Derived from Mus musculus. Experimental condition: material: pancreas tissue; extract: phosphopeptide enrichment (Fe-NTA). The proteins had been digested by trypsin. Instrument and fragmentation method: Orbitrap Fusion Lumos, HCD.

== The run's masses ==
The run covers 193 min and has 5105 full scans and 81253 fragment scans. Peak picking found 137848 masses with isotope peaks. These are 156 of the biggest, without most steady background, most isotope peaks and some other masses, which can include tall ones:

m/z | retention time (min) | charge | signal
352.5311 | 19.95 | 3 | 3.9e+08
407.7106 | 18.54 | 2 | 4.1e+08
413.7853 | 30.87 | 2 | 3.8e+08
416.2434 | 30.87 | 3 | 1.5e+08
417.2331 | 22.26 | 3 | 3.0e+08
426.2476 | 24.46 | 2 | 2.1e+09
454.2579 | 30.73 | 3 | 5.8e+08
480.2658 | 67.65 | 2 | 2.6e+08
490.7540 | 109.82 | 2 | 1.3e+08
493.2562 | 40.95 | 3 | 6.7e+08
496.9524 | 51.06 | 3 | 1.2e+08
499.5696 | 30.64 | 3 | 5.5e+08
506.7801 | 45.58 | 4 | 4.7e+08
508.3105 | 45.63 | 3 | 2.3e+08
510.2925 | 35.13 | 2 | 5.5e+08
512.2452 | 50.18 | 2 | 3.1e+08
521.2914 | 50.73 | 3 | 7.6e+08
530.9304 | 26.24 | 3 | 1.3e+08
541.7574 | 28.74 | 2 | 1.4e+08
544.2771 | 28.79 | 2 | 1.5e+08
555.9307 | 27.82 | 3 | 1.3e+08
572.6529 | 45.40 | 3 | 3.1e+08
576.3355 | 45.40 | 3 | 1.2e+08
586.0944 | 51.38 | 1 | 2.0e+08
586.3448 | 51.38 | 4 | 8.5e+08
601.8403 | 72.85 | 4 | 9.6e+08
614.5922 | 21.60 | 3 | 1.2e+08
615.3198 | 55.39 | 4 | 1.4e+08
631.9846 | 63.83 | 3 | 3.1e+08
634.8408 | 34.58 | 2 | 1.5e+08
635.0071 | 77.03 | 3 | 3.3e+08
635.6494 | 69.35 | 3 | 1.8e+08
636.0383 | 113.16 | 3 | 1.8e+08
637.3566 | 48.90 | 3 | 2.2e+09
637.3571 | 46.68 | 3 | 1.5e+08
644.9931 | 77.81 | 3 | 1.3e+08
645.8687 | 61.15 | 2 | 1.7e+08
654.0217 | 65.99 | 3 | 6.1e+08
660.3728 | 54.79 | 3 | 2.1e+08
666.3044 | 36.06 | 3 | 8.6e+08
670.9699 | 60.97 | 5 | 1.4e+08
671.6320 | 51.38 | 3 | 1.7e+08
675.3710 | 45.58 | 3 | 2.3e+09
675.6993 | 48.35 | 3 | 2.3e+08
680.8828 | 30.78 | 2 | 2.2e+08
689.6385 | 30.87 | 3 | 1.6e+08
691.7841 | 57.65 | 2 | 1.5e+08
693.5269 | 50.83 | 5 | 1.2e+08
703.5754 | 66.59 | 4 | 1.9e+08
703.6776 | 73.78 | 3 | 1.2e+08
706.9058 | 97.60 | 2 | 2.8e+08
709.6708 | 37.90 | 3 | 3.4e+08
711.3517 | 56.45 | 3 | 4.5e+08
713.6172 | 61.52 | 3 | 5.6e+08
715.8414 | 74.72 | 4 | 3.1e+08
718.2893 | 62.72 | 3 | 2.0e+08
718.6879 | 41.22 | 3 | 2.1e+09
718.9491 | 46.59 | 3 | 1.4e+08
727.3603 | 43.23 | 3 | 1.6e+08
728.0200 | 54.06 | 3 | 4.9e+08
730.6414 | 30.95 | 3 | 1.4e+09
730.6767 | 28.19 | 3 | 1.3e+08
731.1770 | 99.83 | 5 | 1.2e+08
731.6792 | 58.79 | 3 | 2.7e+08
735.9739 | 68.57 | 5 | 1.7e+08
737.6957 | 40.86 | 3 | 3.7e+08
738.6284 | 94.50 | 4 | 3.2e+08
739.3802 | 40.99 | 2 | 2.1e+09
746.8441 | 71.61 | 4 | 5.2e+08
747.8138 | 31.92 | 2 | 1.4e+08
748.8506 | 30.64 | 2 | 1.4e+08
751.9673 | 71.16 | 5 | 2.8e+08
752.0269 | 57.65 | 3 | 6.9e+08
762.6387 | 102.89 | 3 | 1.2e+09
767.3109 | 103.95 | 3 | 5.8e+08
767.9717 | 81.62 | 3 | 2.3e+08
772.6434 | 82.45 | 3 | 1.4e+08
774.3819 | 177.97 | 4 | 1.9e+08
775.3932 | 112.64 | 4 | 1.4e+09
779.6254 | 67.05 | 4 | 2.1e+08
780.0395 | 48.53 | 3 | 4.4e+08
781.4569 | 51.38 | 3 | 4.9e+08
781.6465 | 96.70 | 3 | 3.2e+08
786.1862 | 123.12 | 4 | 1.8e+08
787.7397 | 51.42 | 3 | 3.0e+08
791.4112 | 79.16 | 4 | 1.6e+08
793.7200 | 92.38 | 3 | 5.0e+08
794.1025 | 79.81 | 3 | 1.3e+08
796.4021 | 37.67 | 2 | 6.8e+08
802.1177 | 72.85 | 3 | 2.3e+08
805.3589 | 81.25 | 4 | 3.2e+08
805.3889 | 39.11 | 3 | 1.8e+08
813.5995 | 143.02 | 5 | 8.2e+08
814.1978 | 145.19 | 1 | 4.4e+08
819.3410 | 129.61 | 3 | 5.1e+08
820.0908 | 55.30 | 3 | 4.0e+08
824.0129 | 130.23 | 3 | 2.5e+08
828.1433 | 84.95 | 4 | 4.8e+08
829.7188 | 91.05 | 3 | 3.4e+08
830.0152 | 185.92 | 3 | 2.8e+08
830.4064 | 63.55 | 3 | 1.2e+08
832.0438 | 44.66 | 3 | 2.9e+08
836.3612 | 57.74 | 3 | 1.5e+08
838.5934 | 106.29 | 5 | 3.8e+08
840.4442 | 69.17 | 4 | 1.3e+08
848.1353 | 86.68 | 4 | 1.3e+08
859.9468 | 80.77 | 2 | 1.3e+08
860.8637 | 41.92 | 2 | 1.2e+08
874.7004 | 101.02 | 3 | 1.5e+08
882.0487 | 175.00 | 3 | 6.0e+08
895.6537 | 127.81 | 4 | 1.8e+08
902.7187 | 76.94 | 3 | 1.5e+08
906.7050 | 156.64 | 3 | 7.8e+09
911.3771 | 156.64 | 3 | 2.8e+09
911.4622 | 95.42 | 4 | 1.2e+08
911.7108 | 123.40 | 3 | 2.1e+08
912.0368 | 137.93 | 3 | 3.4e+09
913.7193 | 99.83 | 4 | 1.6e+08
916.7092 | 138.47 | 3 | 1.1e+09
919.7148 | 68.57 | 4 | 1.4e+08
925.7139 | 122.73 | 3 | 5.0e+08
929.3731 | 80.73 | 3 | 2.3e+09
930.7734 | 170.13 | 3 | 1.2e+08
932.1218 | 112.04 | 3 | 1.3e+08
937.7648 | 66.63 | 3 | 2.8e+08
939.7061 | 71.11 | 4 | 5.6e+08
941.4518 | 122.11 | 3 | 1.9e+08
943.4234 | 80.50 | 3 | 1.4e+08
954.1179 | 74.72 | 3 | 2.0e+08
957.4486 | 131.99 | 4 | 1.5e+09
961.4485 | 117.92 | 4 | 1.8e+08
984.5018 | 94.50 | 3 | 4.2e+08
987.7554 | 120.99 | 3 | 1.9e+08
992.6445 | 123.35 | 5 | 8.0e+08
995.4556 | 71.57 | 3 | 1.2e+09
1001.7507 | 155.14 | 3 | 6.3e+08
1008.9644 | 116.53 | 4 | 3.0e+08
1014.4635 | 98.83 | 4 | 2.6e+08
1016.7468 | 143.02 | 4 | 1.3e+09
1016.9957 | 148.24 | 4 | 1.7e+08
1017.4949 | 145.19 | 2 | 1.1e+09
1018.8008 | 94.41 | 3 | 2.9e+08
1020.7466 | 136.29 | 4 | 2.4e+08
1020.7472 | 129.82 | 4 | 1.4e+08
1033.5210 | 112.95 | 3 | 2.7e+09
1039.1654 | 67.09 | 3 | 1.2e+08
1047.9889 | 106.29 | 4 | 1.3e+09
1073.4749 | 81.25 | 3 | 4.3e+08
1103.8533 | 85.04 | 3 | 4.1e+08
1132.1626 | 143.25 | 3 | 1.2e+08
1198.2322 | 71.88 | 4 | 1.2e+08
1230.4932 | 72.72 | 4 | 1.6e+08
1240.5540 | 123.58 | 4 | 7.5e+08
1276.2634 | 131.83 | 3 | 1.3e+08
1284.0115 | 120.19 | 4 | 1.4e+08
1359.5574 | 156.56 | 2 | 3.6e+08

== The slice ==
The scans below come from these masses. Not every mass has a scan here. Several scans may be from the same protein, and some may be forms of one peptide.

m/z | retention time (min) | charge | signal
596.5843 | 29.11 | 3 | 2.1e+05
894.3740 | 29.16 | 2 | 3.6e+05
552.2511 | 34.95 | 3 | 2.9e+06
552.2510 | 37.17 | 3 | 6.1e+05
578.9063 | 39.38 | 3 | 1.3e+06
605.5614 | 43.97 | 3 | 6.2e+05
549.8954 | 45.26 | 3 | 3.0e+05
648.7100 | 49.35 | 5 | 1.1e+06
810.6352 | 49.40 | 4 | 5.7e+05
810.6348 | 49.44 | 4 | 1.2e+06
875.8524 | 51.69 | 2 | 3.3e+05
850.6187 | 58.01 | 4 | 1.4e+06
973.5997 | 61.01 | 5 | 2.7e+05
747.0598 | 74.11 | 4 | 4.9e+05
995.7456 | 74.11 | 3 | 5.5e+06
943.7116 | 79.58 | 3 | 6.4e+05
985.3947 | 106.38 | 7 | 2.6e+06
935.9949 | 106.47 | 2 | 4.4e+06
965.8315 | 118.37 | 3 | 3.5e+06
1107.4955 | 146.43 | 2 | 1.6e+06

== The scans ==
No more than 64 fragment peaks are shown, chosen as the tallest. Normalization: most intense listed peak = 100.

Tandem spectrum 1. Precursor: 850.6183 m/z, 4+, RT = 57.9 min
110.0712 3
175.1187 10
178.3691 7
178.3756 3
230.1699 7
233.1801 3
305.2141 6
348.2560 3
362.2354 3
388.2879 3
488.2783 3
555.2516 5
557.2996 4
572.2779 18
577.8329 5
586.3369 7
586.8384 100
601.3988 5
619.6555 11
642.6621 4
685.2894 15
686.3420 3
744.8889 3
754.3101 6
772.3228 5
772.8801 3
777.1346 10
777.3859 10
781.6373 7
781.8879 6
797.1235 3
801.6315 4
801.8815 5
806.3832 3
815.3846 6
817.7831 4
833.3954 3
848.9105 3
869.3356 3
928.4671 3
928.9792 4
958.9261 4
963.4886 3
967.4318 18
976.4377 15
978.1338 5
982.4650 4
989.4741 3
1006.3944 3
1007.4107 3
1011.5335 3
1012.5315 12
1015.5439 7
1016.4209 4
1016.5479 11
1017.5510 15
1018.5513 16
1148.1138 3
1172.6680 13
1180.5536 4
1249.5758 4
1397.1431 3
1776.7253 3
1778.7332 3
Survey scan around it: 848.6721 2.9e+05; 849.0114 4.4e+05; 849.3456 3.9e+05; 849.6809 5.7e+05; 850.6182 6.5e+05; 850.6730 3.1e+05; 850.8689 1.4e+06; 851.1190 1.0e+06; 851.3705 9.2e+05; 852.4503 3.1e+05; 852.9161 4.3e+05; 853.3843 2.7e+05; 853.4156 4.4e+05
Explained peaks:
Imm-H 110.0712
y(1) 175.1187
cleaved tag 305.2141
b(1) 362.2354
b(3)-H3PO4 488.2783
y(5)-NH3 555.2516
y(5) 572.2779
y(8)-H2O^2+ 577.8329
y(8)^2+ 586.8384
PAK[+304.2071] internal 601.3988
y(14)^3+ 619.6555
PRDNSD internal 685.2894
y(11)^2+ 744.8889
y(14)^2+ 928.9792
y(15)-H3PO4^2+ 963.4886
y(8) 1172.6680
What it could be:
1. [+304.2071]-GGS[+79.9663]S[+79.9663]EELHDS[+79.9663]PRDNSDPAK[+304.2071]PGNER, about even, 55%

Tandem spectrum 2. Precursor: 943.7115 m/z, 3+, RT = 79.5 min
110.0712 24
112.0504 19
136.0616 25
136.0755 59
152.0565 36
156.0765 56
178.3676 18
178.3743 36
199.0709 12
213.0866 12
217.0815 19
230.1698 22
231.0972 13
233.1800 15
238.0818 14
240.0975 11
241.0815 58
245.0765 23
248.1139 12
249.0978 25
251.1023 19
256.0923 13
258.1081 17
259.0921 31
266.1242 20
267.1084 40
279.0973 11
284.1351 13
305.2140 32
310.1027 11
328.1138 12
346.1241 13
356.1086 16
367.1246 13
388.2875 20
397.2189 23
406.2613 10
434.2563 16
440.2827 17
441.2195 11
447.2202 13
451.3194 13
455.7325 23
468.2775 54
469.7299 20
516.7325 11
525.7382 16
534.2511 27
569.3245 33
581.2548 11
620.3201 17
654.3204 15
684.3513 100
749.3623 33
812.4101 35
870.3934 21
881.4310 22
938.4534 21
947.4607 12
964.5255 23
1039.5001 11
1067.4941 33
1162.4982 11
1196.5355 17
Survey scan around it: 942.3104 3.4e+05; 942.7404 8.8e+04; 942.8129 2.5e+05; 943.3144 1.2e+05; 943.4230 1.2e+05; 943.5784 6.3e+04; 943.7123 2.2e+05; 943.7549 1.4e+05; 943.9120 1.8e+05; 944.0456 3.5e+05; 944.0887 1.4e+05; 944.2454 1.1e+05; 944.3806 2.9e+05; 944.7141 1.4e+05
Explained peaks:
Imm-H 110.0712
Imm-Y 136.0755
y(1) 156.0765
TD-H2O internal 199.0709
TD internal 217.0815
EE-CO internal 231.0972
EQ-H2O internal 240.0975
EE-H2O internal 241.0815
ED internal 245.0765
DY-CO internal 251.1023
EQ internal 258.1081
EE internal 259.0921
y(2)-H2O 266.1242
y(2)-NH3 267.1084
DY internal 279.0973
y(2) 284.1351
cleaved tag 305.2140
ESE-H2O internal 328.1138
ESE internal 346.1241
y(3) 397.2189
a(1) 440.2827
b(1) 468.2775
b(2) 569.3245
y(5) 654.3204
b(3) 684.3513
b(4) 812.4101
y(7) 870.3934
b(5)-H3PO4 881.4310
b(6)-H3PO4 938.4534
b(7)-H3PO4 1067.4941
y(9) 1162.4982
b(8)-H3PO4 1196.5355
What it could be:
1. [+304.2071]-YTDQS[+79.9663]GEEEEDYESEEQLQH, almost certain, 99%

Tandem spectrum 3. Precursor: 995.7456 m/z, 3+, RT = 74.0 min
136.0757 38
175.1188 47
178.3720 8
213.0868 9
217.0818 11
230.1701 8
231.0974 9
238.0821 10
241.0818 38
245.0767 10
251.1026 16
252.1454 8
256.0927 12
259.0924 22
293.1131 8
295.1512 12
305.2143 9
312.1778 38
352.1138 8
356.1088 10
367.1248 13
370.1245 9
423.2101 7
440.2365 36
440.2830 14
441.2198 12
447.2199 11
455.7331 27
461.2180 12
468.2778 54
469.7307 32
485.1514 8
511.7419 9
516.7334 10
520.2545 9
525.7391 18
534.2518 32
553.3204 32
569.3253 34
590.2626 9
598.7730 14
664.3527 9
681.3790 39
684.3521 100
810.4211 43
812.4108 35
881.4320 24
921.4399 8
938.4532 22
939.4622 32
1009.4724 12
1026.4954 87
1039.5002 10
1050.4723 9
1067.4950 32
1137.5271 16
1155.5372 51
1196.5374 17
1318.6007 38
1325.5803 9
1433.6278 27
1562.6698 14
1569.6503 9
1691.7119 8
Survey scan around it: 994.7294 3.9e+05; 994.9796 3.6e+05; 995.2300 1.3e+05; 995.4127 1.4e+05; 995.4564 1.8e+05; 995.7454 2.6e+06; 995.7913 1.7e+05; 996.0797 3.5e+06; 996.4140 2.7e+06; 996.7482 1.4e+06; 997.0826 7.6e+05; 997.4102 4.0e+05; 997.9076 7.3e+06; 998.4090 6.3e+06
Relative to scan 2, this peptide measures about 156.10 Da heavier. Shared peaks include scan 2's b(1), b(2), b(3) and b(4). Shifted by that mass: scan 2's y(1) to 312.1778 (y(2) here), y(2) to 440.2365 (y(3) here), y(3) to 553.3204 (y(4) here), y(5) to 810.4211 (y(6) here), y(7) to 1026.4954 (y(8) here).
Explained peaks:
Imm-Y 136.0757
y(1) 175.1188
TD internal 217.0818
EE-CO internal 231.0974
EE-H2O internal 241.0818
ED internal 245.0767
EE internal 259.0924
YE internal 293.1131
y(2)-NH3 295.1512
cleaved tag 305.2143
y(2) 312.1778
y(3)-NH3 423.2101
y(3) 440.2365
a(1) 440.2830
b(1) 468.2778
y(4) 553.3204
b(2) 569.3253
y(5)-NH3 664.3527
y(5) 681.3790
b(3) 684.3521
y(6) 810.4211
b(4) 812.4108
b(5)-H3PO4 881.4320
b(6)-H3PO4 938.4532
y(7) 939.4622
y(8)-NH3 1009.4724
y(8) 1026.4954
b(7)-H3PO4 1067.4950
y(9)-H2O 1137.5271
y(9) 1155.5372
b(8)-H3PO4 1196.5374
y(10) 1318.6007
b(9)-H3PO4 1325.5803
y(11) 1433.6278
y(12) 1562.6698
b(11)-H3PO4 1569.6503
y(13) 1691.7119
What it could be:
1. [+304.2071]-YTDQS[+79.9663]GEEEEDYESEEQLQHR, almost certain, 99%

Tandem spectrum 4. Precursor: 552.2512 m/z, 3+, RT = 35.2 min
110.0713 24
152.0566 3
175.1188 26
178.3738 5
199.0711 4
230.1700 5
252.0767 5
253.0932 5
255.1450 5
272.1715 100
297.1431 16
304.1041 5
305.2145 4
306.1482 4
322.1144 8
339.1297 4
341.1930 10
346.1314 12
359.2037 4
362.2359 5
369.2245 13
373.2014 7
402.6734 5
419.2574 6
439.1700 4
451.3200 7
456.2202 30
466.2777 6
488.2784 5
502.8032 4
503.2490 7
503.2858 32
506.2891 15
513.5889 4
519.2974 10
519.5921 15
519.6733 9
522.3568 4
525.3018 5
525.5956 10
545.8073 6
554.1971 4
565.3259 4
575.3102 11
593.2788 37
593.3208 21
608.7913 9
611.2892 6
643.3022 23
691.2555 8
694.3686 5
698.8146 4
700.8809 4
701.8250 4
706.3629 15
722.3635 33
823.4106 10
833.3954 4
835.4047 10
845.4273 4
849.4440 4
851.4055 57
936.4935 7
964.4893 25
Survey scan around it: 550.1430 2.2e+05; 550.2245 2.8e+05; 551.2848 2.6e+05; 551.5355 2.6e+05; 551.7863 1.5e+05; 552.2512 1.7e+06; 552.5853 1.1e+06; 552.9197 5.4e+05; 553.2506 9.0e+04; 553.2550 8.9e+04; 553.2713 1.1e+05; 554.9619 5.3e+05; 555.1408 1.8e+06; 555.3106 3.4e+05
Explained peaks:
Imm-H 110.0713
y(1) 175.1188
HD internal 253.0932
y(2)-NH3 255.1450
y(2) 272.1715
y(5)-H3PO4^2+ 297.1431
cleaved tag 305.2145
y(3)-H3PO4 341.1930
y(5)^2+ 346.1314
b(1) 362.2359
y(6)^2+ 402.6734
b(2) 419.2574
y(3) 439.1700
y(4)-H3PO4 456.2202
b(3)-H2O 488.2784
b(3) 506.2891
parent-H3PO4^3+ 519.5921
y(4) 554.1971
a(4) 565.3259
b(4)-H2O 575.3102
y(5)-H3PO4 593.2788
b(4) 593.3208
b(9)^2+ 608.7913
b(10)-H3PO4^2+ 643.3022
y(5) 691.2555
a(5) 694.3686
y(6)-H3PO4 706.3629
b(5) 722.3635
a(6) 823.4106
b(6)-H2O 833.3954
y(7)-H3PO4 835.4047
b(6) 851.4055
a(7) 936.4935
b(7) 964.4893
What it could be:
1. [+304.2071]-GGSSEELHDS[+79.9663]PR, almost certain, 99%

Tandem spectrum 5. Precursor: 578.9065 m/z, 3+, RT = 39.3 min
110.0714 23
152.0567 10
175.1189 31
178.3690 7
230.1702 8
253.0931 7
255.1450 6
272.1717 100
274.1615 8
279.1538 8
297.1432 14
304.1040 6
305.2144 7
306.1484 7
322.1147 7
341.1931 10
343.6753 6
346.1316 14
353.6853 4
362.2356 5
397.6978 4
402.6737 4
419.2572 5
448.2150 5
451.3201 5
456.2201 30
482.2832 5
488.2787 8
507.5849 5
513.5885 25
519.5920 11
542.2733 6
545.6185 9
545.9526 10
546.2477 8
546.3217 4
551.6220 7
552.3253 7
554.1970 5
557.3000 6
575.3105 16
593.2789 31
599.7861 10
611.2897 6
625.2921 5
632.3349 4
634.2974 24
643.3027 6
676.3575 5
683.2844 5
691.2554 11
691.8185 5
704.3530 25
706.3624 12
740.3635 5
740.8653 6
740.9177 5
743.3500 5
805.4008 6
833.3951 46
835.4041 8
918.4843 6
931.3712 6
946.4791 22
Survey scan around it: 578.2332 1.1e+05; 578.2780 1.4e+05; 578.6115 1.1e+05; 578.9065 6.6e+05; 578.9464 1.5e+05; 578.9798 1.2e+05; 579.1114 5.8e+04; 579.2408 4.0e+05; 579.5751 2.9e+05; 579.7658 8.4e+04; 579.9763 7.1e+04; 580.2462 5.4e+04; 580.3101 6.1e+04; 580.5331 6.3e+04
Compared with scan 4, the neutral mass is about 79.97 Da heavier. Recurring here: that scan's b(1), b(2), y(1), y(2), y(4), y(5), y(5)^2+ and y(6)^2+. Shifted by that mass: that scan's b(6) to 931.3712.
Explained peaks:
Imm-H 110.0714
y(1) 175.1189
HD internal 253.0931
y(2)-NH3 255.1450
y(2) 272.1717
y(5)-H3PO4^2+ 297.1432
cleaved tag 305.2144
y(3)-H3PO4 341.1931
y(5)^2+ 346.1316
y(6)-H3PO4^2+ 353.6853
b(1) 362.2356
y(6)^2+ 402.6737
b(2) 419.2572
y(4)-H3PO4 456.2201
b(3)-H3PO4 488.2787
b(8)-H3PO4^2+ 542.2733
parent-H3PO4^3+ 546.2477
y(4) 554.1970
b(4)-H3PO4 575.3105
y(5)-H3PO4 593.2789
b(9)-H3PO4^2+ 599.7861
b(10)-H3PO4^2+ 683.2844
y(5) 691.2554
b(5)-H3PO4 704.3530
y(6)-H3PO4 706.3624
b(6)-H3PO4 833.3951
y(7)-H3PO4 835.4041
b(6) 931.3712
b(7)-H3PO4 946.4791
What it could be:
1. [+304.2071]-GGS[+79.9663]SEELHDS[+79.9663]PR, more likely than not, 65%
2. [+304.2071]-GGSS[+79.9663]EELHDS[+79.9663]PR, less likely, 30%
The site of the modification is ambiguous.

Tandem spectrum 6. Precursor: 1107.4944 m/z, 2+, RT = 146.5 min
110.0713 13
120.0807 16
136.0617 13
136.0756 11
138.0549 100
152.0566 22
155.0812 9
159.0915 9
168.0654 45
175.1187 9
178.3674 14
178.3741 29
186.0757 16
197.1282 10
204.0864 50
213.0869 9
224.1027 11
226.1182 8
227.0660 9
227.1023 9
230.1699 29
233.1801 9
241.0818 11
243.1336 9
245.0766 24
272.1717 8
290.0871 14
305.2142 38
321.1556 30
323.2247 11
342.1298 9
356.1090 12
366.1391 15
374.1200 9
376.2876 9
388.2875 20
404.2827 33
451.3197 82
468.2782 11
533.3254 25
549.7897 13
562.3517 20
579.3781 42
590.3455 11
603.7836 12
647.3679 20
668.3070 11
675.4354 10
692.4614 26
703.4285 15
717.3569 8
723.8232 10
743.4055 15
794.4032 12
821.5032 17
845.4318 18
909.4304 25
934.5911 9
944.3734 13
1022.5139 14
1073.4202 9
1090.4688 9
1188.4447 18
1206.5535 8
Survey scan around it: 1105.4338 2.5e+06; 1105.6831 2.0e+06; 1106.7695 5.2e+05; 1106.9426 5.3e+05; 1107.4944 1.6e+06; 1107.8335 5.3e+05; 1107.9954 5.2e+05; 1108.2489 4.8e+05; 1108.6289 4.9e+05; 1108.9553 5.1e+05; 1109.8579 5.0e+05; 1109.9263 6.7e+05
Explained peaks: none made
What it could be: no reliable match

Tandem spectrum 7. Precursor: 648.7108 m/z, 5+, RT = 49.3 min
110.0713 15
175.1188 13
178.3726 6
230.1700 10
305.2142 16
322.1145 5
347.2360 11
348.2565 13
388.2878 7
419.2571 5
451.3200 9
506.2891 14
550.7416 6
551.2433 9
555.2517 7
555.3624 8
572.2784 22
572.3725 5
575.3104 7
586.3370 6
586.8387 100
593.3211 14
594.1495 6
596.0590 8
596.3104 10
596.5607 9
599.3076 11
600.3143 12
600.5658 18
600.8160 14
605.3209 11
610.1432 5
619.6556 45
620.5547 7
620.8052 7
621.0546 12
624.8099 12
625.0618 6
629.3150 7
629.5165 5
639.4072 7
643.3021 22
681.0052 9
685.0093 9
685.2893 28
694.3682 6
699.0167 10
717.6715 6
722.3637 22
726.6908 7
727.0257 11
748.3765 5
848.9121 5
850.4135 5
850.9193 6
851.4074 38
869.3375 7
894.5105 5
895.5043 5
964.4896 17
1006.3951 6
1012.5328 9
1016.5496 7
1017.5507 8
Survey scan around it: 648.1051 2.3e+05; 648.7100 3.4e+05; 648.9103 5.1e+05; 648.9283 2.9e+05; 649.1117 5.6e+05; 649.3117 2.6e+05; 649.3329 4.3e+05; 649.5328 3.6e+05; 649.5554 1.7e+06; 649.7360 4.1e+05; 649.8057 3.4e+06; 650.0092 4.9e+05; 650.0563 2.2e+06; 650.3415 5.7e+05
Relative to scan 4, the neutral mass is about 1584.79 Da heavier. Shared peaks include that scan's b(2), b(3), b(4), b(5), b(6), b(7) and y(1).
Explained peaks:
Imm-H 110.0713
y(1) 175.1188
cleaved tag 305.2142
b(2) 419.2571
b(3) 506.2891
y(5)-NH3 555.2517
y(5) 572.2784
b(4)-H2O 575.3104
y(8)^2+ 586.8387
b(4) 593.3211
y(14)^3+ 619.6556
b(10)-H3PO4^2+ 643.3021
PRDNSD internal 685.2893
a(5) 694.3682
b(5) 722.3637
b(6) 851.4074
b(7) 964.4896
What it could be:
1. [+304.2071]-GGSSEELHDS[+79.9663]PRDNSDPAK[+304.2071]PGNER, highly likely, 85%

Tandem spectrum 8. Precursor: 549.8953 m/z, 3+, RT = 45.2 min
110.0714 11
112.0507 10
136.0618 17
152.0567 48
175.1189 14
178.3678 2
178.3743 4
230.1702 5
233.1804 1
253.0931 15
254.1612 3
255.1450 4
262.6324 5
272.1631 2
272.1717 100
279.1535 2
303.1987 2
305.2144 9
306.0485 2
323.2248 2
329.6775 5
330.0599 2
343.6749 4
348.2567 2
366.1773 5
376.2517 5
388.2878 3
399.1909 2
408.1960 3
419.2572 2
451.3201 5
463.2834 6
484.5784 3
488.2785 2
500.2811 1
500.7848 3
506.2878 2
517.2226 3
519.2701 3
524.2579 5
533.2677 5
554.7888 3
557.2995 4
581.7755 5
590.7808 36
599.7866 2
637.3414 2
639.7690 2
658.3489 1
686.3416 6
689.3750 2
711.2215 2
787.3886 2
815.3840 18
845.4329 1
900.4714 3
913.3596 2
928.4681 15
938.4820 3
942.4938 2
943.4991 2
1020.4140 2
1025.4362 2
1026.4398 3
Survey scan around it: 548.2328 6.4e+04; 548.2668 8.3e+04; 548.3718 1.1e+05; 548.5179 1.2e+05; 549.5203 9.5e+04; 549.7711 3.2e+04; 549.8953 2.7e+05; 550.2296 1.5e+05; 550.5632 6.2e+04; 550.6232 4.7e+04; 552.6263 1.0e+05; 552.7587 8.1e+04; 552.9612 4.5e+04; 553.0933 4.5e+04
Explained peaks:
Imm-H 110.0714
y(1) 175.1189
y(2)-H2O 254.1612
y(2)-NH3 255.1450
y(4)^2+ 262.6324
y(2) 272.1717
cleaved tag 305.2144
LHD internal 366.1773
b(2) 419.2572
b(3)-H3PO4 488.2785
y(4) 524.2579
y(5) 637.3414
b(9)-H3PO4^2+ 639.7690
b(6)-H3PO4 913.3596
b(7)-H3PO4 1026.4398
What it could be:
1. [+304.2071]-GGS[+79.9663]S[+79.9663]EELHDPR, almost certain, 99%

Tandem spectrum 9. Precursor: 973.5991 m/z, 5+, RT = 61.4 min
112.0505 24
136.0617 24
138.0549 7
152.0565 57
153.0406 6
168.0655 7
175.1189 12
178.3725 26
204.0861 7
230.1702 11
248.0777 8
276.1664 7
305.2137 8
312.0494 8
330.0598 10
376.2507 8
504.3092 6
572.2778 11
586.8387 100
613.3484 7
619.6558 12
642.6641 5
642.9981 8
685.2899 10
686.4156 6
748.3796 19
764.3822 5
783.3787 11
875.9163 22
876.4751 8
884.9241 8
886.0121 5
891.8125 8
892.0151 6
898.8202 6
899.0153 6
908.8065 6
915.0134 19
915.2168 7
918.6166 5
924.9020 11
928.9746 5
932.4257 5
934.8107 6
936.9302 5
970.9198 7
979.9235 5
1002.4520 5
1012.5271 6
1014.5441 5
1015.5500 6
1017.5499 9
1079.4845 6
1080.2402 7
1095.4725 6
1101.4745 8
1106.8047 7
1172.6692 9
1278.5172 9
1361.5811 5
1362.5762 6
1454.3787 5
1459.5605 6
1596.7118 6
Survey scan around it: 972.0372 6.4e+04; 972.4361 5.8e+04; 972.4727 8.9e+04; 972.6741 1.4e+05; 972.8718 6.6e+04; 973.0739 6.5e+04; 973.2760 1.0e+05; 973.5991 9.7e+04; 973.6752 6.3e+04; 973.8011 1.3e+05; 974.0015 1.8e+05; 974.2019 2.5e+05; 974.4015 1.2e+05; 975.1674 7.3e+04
Explained peaks:
y(1) 175.1189
cleaved tag 305.2137
b(1) 376.2507
b(2) 504.3092
y(5) 572.2778
y(8)^2+ 586.8387
y(14)^3+ 619.6558
PRDNSD internal 685.2899
b(4) 748.3796
y(14)^2+ 928.9746
y(8) 1172.6692
b(10)-H3PO4 1361.5811
b(10)-H3PO4 13C 1362.5762
b(10) 1459.5605
What it could be:
1. [+304.2071]-AQEDGQDS[+79.9663]EDGPRGGS[+79.9663]S[+79.9663]EELHDS[+79.9663]PRDNSDPAK[+304.2071]PGNER, less likely, 35%
2. [+304.2071]-AQEDGQDS[+79.9663]EDGPRGGSS[+79.9663]EELHDS[+79.9663]PRDNS[+79.9663]DPAK[+304.2071]PGNER, less likely, 10%
3. [+304.2071]-AQEDGQDS[+79.9663]EDGPRGGS[+79.9663]SEELHDS[+79.9663]PRDNS[+79.9663]DPAK[+304.2071]PGNER, less likely, 10%
The site of the modification is ambiguous.

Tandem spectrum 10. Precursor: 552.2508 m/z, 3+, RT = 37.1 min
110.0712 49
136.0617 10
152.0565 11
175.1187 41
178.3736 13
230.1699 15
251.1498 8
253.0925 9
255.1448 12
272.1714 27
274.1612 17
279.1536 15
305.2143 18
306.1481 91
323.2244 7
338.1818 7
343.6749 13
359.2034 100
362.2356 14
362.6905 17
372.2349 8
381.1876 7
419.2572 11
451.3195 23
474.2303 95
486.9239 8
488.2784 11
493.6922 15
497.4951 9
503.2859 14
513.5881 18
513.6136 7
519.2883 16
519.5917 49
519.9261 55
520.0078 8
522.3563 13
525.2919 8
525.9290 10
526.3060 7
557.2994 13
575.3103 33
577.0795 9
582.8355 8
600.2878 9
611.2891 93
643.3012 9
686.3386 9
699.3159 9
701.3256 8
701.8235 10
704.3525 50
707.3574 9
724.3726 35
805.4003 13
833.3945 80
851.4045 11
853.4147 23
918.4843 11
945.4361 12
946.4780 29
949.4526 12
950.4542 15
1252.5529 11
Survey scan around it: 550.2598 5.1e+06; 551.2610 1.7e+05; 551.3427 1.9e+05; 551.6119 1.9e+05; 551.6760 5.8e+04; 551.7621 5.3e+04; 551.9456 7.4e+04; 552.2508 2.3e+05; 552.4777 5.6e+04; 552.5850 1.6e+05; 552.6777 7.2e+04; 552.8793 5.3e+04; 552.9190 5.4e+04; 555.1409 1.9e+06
Same precursor as scan 4, but 2 min later. A modification may sit on another residue here, which would move the fragments between the two sites. The peaks in common include scan 4's b(1), b(2), y(1) and y(2).
Explained peaks:
Imm-H 110.0712
y(1) 175.1187
LH internal 251.1498
HD internal 253.0925
y(2)-NH3 255.1448
y(2) 272.1714
cleaved tag 305.2143
y(5)^2+ 306.1481
y(3) 359.2034
b(1) 362.2356
y(6)^2+ 362.6905
b(2) 419.2572
y(4) 474.2303
b(3)-H3PO4 488.2784
parent-H3PO4^3+ 519.5917
parent-H3PO4^3+ 13C 519.9261
b(4)-H3PO4 575.3103
y(5) 611.2891
b(10)-H3PO4^2+ 643.3012
b(5)-H3PO4 704.3525
y(6) 724.3726
b(6)-H3PO4 833.3945
y(7) 853.4147
b(7)-H3PO4 946.4780
What it could be:
1. [+304.2071]-GGS[+79.9663]SEELHDSPR, about even, 60%
2. [+304.2071]-GGSS[+79.9663]EELHDSPR, about even, 40%
The site of the modification is ambiguous.

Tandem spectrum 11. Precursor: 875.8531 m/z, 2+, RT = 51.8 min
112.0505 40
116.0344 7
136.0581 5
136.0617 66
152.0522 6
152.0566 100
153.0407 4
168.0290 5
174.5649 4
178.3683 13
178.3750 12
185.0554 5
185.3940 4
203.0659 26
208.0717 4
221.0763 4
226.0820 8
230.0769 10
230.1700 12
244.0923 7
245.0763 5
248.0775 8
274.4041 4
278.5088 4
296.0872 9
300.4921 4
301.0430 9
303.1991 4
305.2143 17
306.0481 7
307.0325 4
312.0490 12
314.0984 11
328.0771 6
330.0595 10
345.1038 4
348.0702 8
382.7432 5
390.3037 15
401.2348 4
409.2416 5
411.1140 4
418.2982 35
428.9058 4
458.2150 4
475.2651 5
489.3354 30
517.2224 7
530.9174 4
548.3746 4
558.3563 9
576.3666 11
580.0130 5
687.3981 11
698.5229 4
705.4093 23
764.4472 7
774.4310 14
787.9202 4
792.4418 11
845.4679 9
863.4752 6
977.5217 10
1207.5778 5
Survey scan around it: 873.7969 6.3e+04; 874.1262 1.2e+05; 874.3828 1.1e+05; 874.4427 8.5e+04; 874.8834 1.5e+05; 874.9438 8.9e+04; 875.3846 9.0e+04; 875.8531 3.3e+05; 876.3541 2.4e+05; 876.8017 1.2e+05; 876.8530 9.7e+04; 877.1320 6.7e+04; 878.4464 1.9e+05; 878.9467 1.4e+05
Explained peaks:
y(2)-H3PO4 203.0659
y(2) 301.0430
cleaved tag 305.2143
NDD internal 345.1038
a(1) 390.3037
b(1) 418.2982
b(2) 489.3354
a(3) 548.3746
b(3)-H2O 558.3563
b(3) 576.3666
b(4)-H2O 687.3981
b(4) 705.4093
a(5) 764.4472
b(5)-H2O 774.4310
b(5) 792.4418
b(6)-H2O 845.4679
b(6) 863.4752
b(7) 977.5217
b(9) 1207.5778
What it could be:
1. [+304.2071]-LASESANDDNEDS[+79.9663], almost certain, 99%

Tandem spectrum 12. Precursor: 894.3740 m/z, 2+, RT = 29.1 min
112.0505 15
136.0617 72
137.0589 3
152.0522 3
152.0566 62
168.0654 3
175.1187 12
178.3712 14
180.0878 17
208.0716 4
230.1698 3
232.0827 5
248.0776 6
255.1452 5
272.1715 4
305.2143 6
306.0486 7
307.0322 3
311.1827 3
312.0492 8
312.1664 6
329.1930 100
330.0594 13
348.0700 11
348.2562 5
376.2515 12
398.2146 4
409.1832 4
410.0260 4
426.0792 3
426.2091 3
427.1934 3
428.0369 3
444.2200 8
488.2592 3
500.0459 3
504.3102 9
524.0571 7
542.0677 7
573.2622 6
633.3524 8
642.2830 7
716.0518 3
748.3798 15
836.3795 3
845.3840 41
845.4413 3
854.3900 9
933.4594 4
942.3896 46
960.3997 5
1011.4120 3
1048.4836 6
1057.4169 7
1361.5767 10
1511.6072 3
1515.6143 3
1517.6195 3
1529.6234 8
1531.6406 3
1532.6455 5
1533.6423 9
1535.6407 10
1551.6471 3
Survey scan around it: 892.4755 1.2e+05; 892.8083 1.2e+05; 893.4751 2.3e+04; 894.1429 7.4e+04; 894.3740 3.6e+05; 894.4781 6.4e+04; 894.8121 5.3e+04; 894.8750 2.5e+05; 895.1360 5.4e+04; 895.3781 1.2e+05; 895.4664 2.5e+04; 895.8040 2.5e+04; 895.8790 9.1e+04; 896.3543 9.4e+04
Explained peaks:
y(1) 175.1187
y(2)-NH3 255.1452
y(2) 272.1715
cleaved tag 305.2143
y(3)-H2O 311.1827
y(3)-NH3 312.1664
y(3) 329.1930
a(1) 348.2562
b(1) 376.2515
y(4)-H2O 426.2091
y(4)-NH3 427.1934
y(4) 444.2200
b(2) 504.3102
y(5) 573.2622
b(3) 633.3524
y(6)-H3PO4 642.2830
b(4) 748.3798
parent-H3PO4^2+ 845.3840
b(6) 933.4594
y(9)-H3PO4 942.3896
b(7) 1048.4836
y(10)-H3PO4 1057.4169
b(10)-H3PO4 1361.5767
What it could be:
1. [+304.2071]-AQEDGQDS[+79.9663]EDGPR, almost certain, 99%

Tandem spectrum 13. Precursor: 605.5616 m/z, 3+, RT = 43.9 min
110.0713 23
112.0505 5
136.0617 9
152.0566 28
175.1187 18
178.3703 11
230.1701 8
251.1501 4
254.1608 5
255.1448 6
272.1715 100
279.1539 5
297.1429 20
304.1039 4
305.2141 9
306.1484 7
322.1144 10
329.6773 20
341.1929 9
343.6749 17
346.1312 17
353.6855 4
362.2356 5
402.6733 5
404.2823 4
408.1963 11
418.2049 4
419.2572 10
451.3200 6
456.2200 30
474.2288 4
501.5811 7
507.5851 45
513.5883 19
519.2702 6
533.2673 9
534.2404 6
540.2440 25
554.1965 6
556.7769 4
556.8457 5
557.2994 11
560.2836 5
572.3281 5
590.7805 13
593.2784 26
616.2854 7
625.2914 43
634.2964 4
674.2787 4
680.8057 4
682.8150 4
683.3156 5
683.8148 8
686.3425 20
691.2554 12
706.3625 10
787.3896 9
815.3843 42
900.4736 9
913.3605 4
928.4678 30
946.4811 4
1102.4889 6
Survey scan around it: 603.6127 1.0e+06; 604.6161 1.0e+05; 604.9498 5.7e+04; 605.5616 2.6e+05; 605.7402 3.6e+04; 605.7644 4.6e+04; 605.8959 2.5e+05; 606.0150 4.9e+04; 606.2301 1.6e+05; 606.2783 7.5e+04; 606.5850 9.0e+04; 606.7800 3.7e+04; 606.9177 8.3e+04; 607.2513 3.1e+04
Relative to scan 4, this peptide measures about 159.93 Da heavier. The peaks in common include that scan's b(1), b(2), y(1), y(2), y(4), y(5), y(5)^2+ and y(6)^2+.
Explained peaks:
Imm-H 110.0713
y(1) 175.1187
y(2)-H2O 254.1608
y(2)-NH3 255.1448
y(2) 272.1715
y(5)-H3PO4^2+ 297.1429
cleaved tag 305.2141
y(3)-H3PO4 341.1929
y(5)^2+ 346.1312
y(6)-H3PO4^2+ 353.6855
b(1) 362.2356
y(6)^2+ 402.6733
y(7)-H3PO4^2+ 418.2049
b(2) 419.2572
y(4)-H3PO4 456.2200
y(4) 554.1965
y(5)-H3PO4 593.2784
y(5) 691.2554
y(6)-H3PO4 706.3625
b(6)-H3PO4 913.3605
What it could be:
1. [+304.2071]-GGS[+79.9663]S[+79.9663]EELHDS[+79.9663]PR, highly likely, 95%

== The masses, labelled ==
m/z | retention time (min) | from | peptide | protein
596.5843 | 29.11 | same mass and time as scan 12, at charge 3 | [+304.2071]-AQEDGQDS[+79.9663]EDGPR | Hdgfl2
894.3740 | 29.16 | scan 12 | [+304.2071]-AQEDGQDS[+79.9663]EDGPR | Hdgfl2
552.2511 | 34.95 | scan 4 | [+304.2071]-GGSSEELHDS[+79.9663]PR | Hdgfl2
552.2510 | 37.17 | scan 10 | [+304.2071]-GGS[+79.9663]SEELHDSPR (site uncertain) | Hdgfl2
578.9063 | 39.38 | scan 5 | [+304.2071]-GGS[+79.9663]SEELHDS[+79.9663]PR (site uncertain) | Hdgfl2
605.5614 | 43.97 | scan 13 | [+304.2071]-GGS[+79.9663]S[+79.9663]EELHDS[+79.9663]PR | Hdgfl2
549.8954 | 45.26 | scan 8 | [+304.2071]-GGS[+79.9663]S[+79.9663]EELHDPR | a variant or close relative of Hdgfl2
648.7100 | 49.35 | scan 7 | [+304.2071]-GGSSEELHDS[+79.9663]PRDNSDPAK[+304.2071]PGNER | Hdgfl2
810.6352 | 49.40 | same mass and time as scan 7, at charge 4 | [+304.2071]-GGSSEELHDS[+79.9663]PRDNSDPAK[+304.2071]PGNER | Hdgfl2
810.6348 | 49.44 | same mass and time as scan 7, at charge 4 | [+304.2071]-GGSSEELHDS[+79.9663]PRDNSDPAK[+304.2071]PGNER | Hdgfl2
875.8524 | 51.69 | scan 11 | [+304.2071]-LASESANDDNEDS[+79.9663] | Hdgfl2
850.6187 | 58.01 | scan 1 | [+304.2071]-GGS[+79.9663]S[+79.9663]EELHDS[+79.9663]PRDNSDPAK[+304.2071]PGNER (uncertain) | Hdgfl2, if the peptide is right
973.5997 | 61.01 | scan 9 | [+304.2071]-AQEDGQDS[+79.9663]EDGPRGGS[+79.9663]S[+79.9663]EELHDS[+79.9663]PRDNSDPAK[+304.2071]PGNER (only a guess) | Hdgfl2, if the peptide is right
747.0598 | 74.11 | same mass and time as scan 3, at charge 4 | [+304.2071]-YTDQS[+79.9663]GEEEEDYESEEQLQHR | Coq9
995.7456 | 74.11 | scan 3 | [+304.2071]-YTDQS[+79.9663]GEEEEDYESEEQLQHR | Coq9
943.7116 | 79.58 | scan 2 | [+304.2071]-YTDQS[+79.9663]GEEEEDYESEEQLQH | Coq9
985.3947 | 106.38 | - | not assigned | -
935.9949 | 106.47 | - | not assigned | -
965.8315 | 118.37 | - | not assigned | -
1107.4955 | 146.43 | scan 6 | not assigned | -

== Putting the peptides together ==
- Scans 2 and 3: 2 peptides of Ubiquinone biosynthesis protein COQ9, mitochondrial (Coq9, Q8K1Z0). These scans cover residues 77-97 of its 313 residues.
- Scans 4, 5, 7, 8, 10, 11, 12 and 13: 5 peptides of Hepatoma-derived growth factor-related protein 2 (Hdgfl2, Q3UMU9) or of its close relatives. Scans 1 and 9 may belong here too.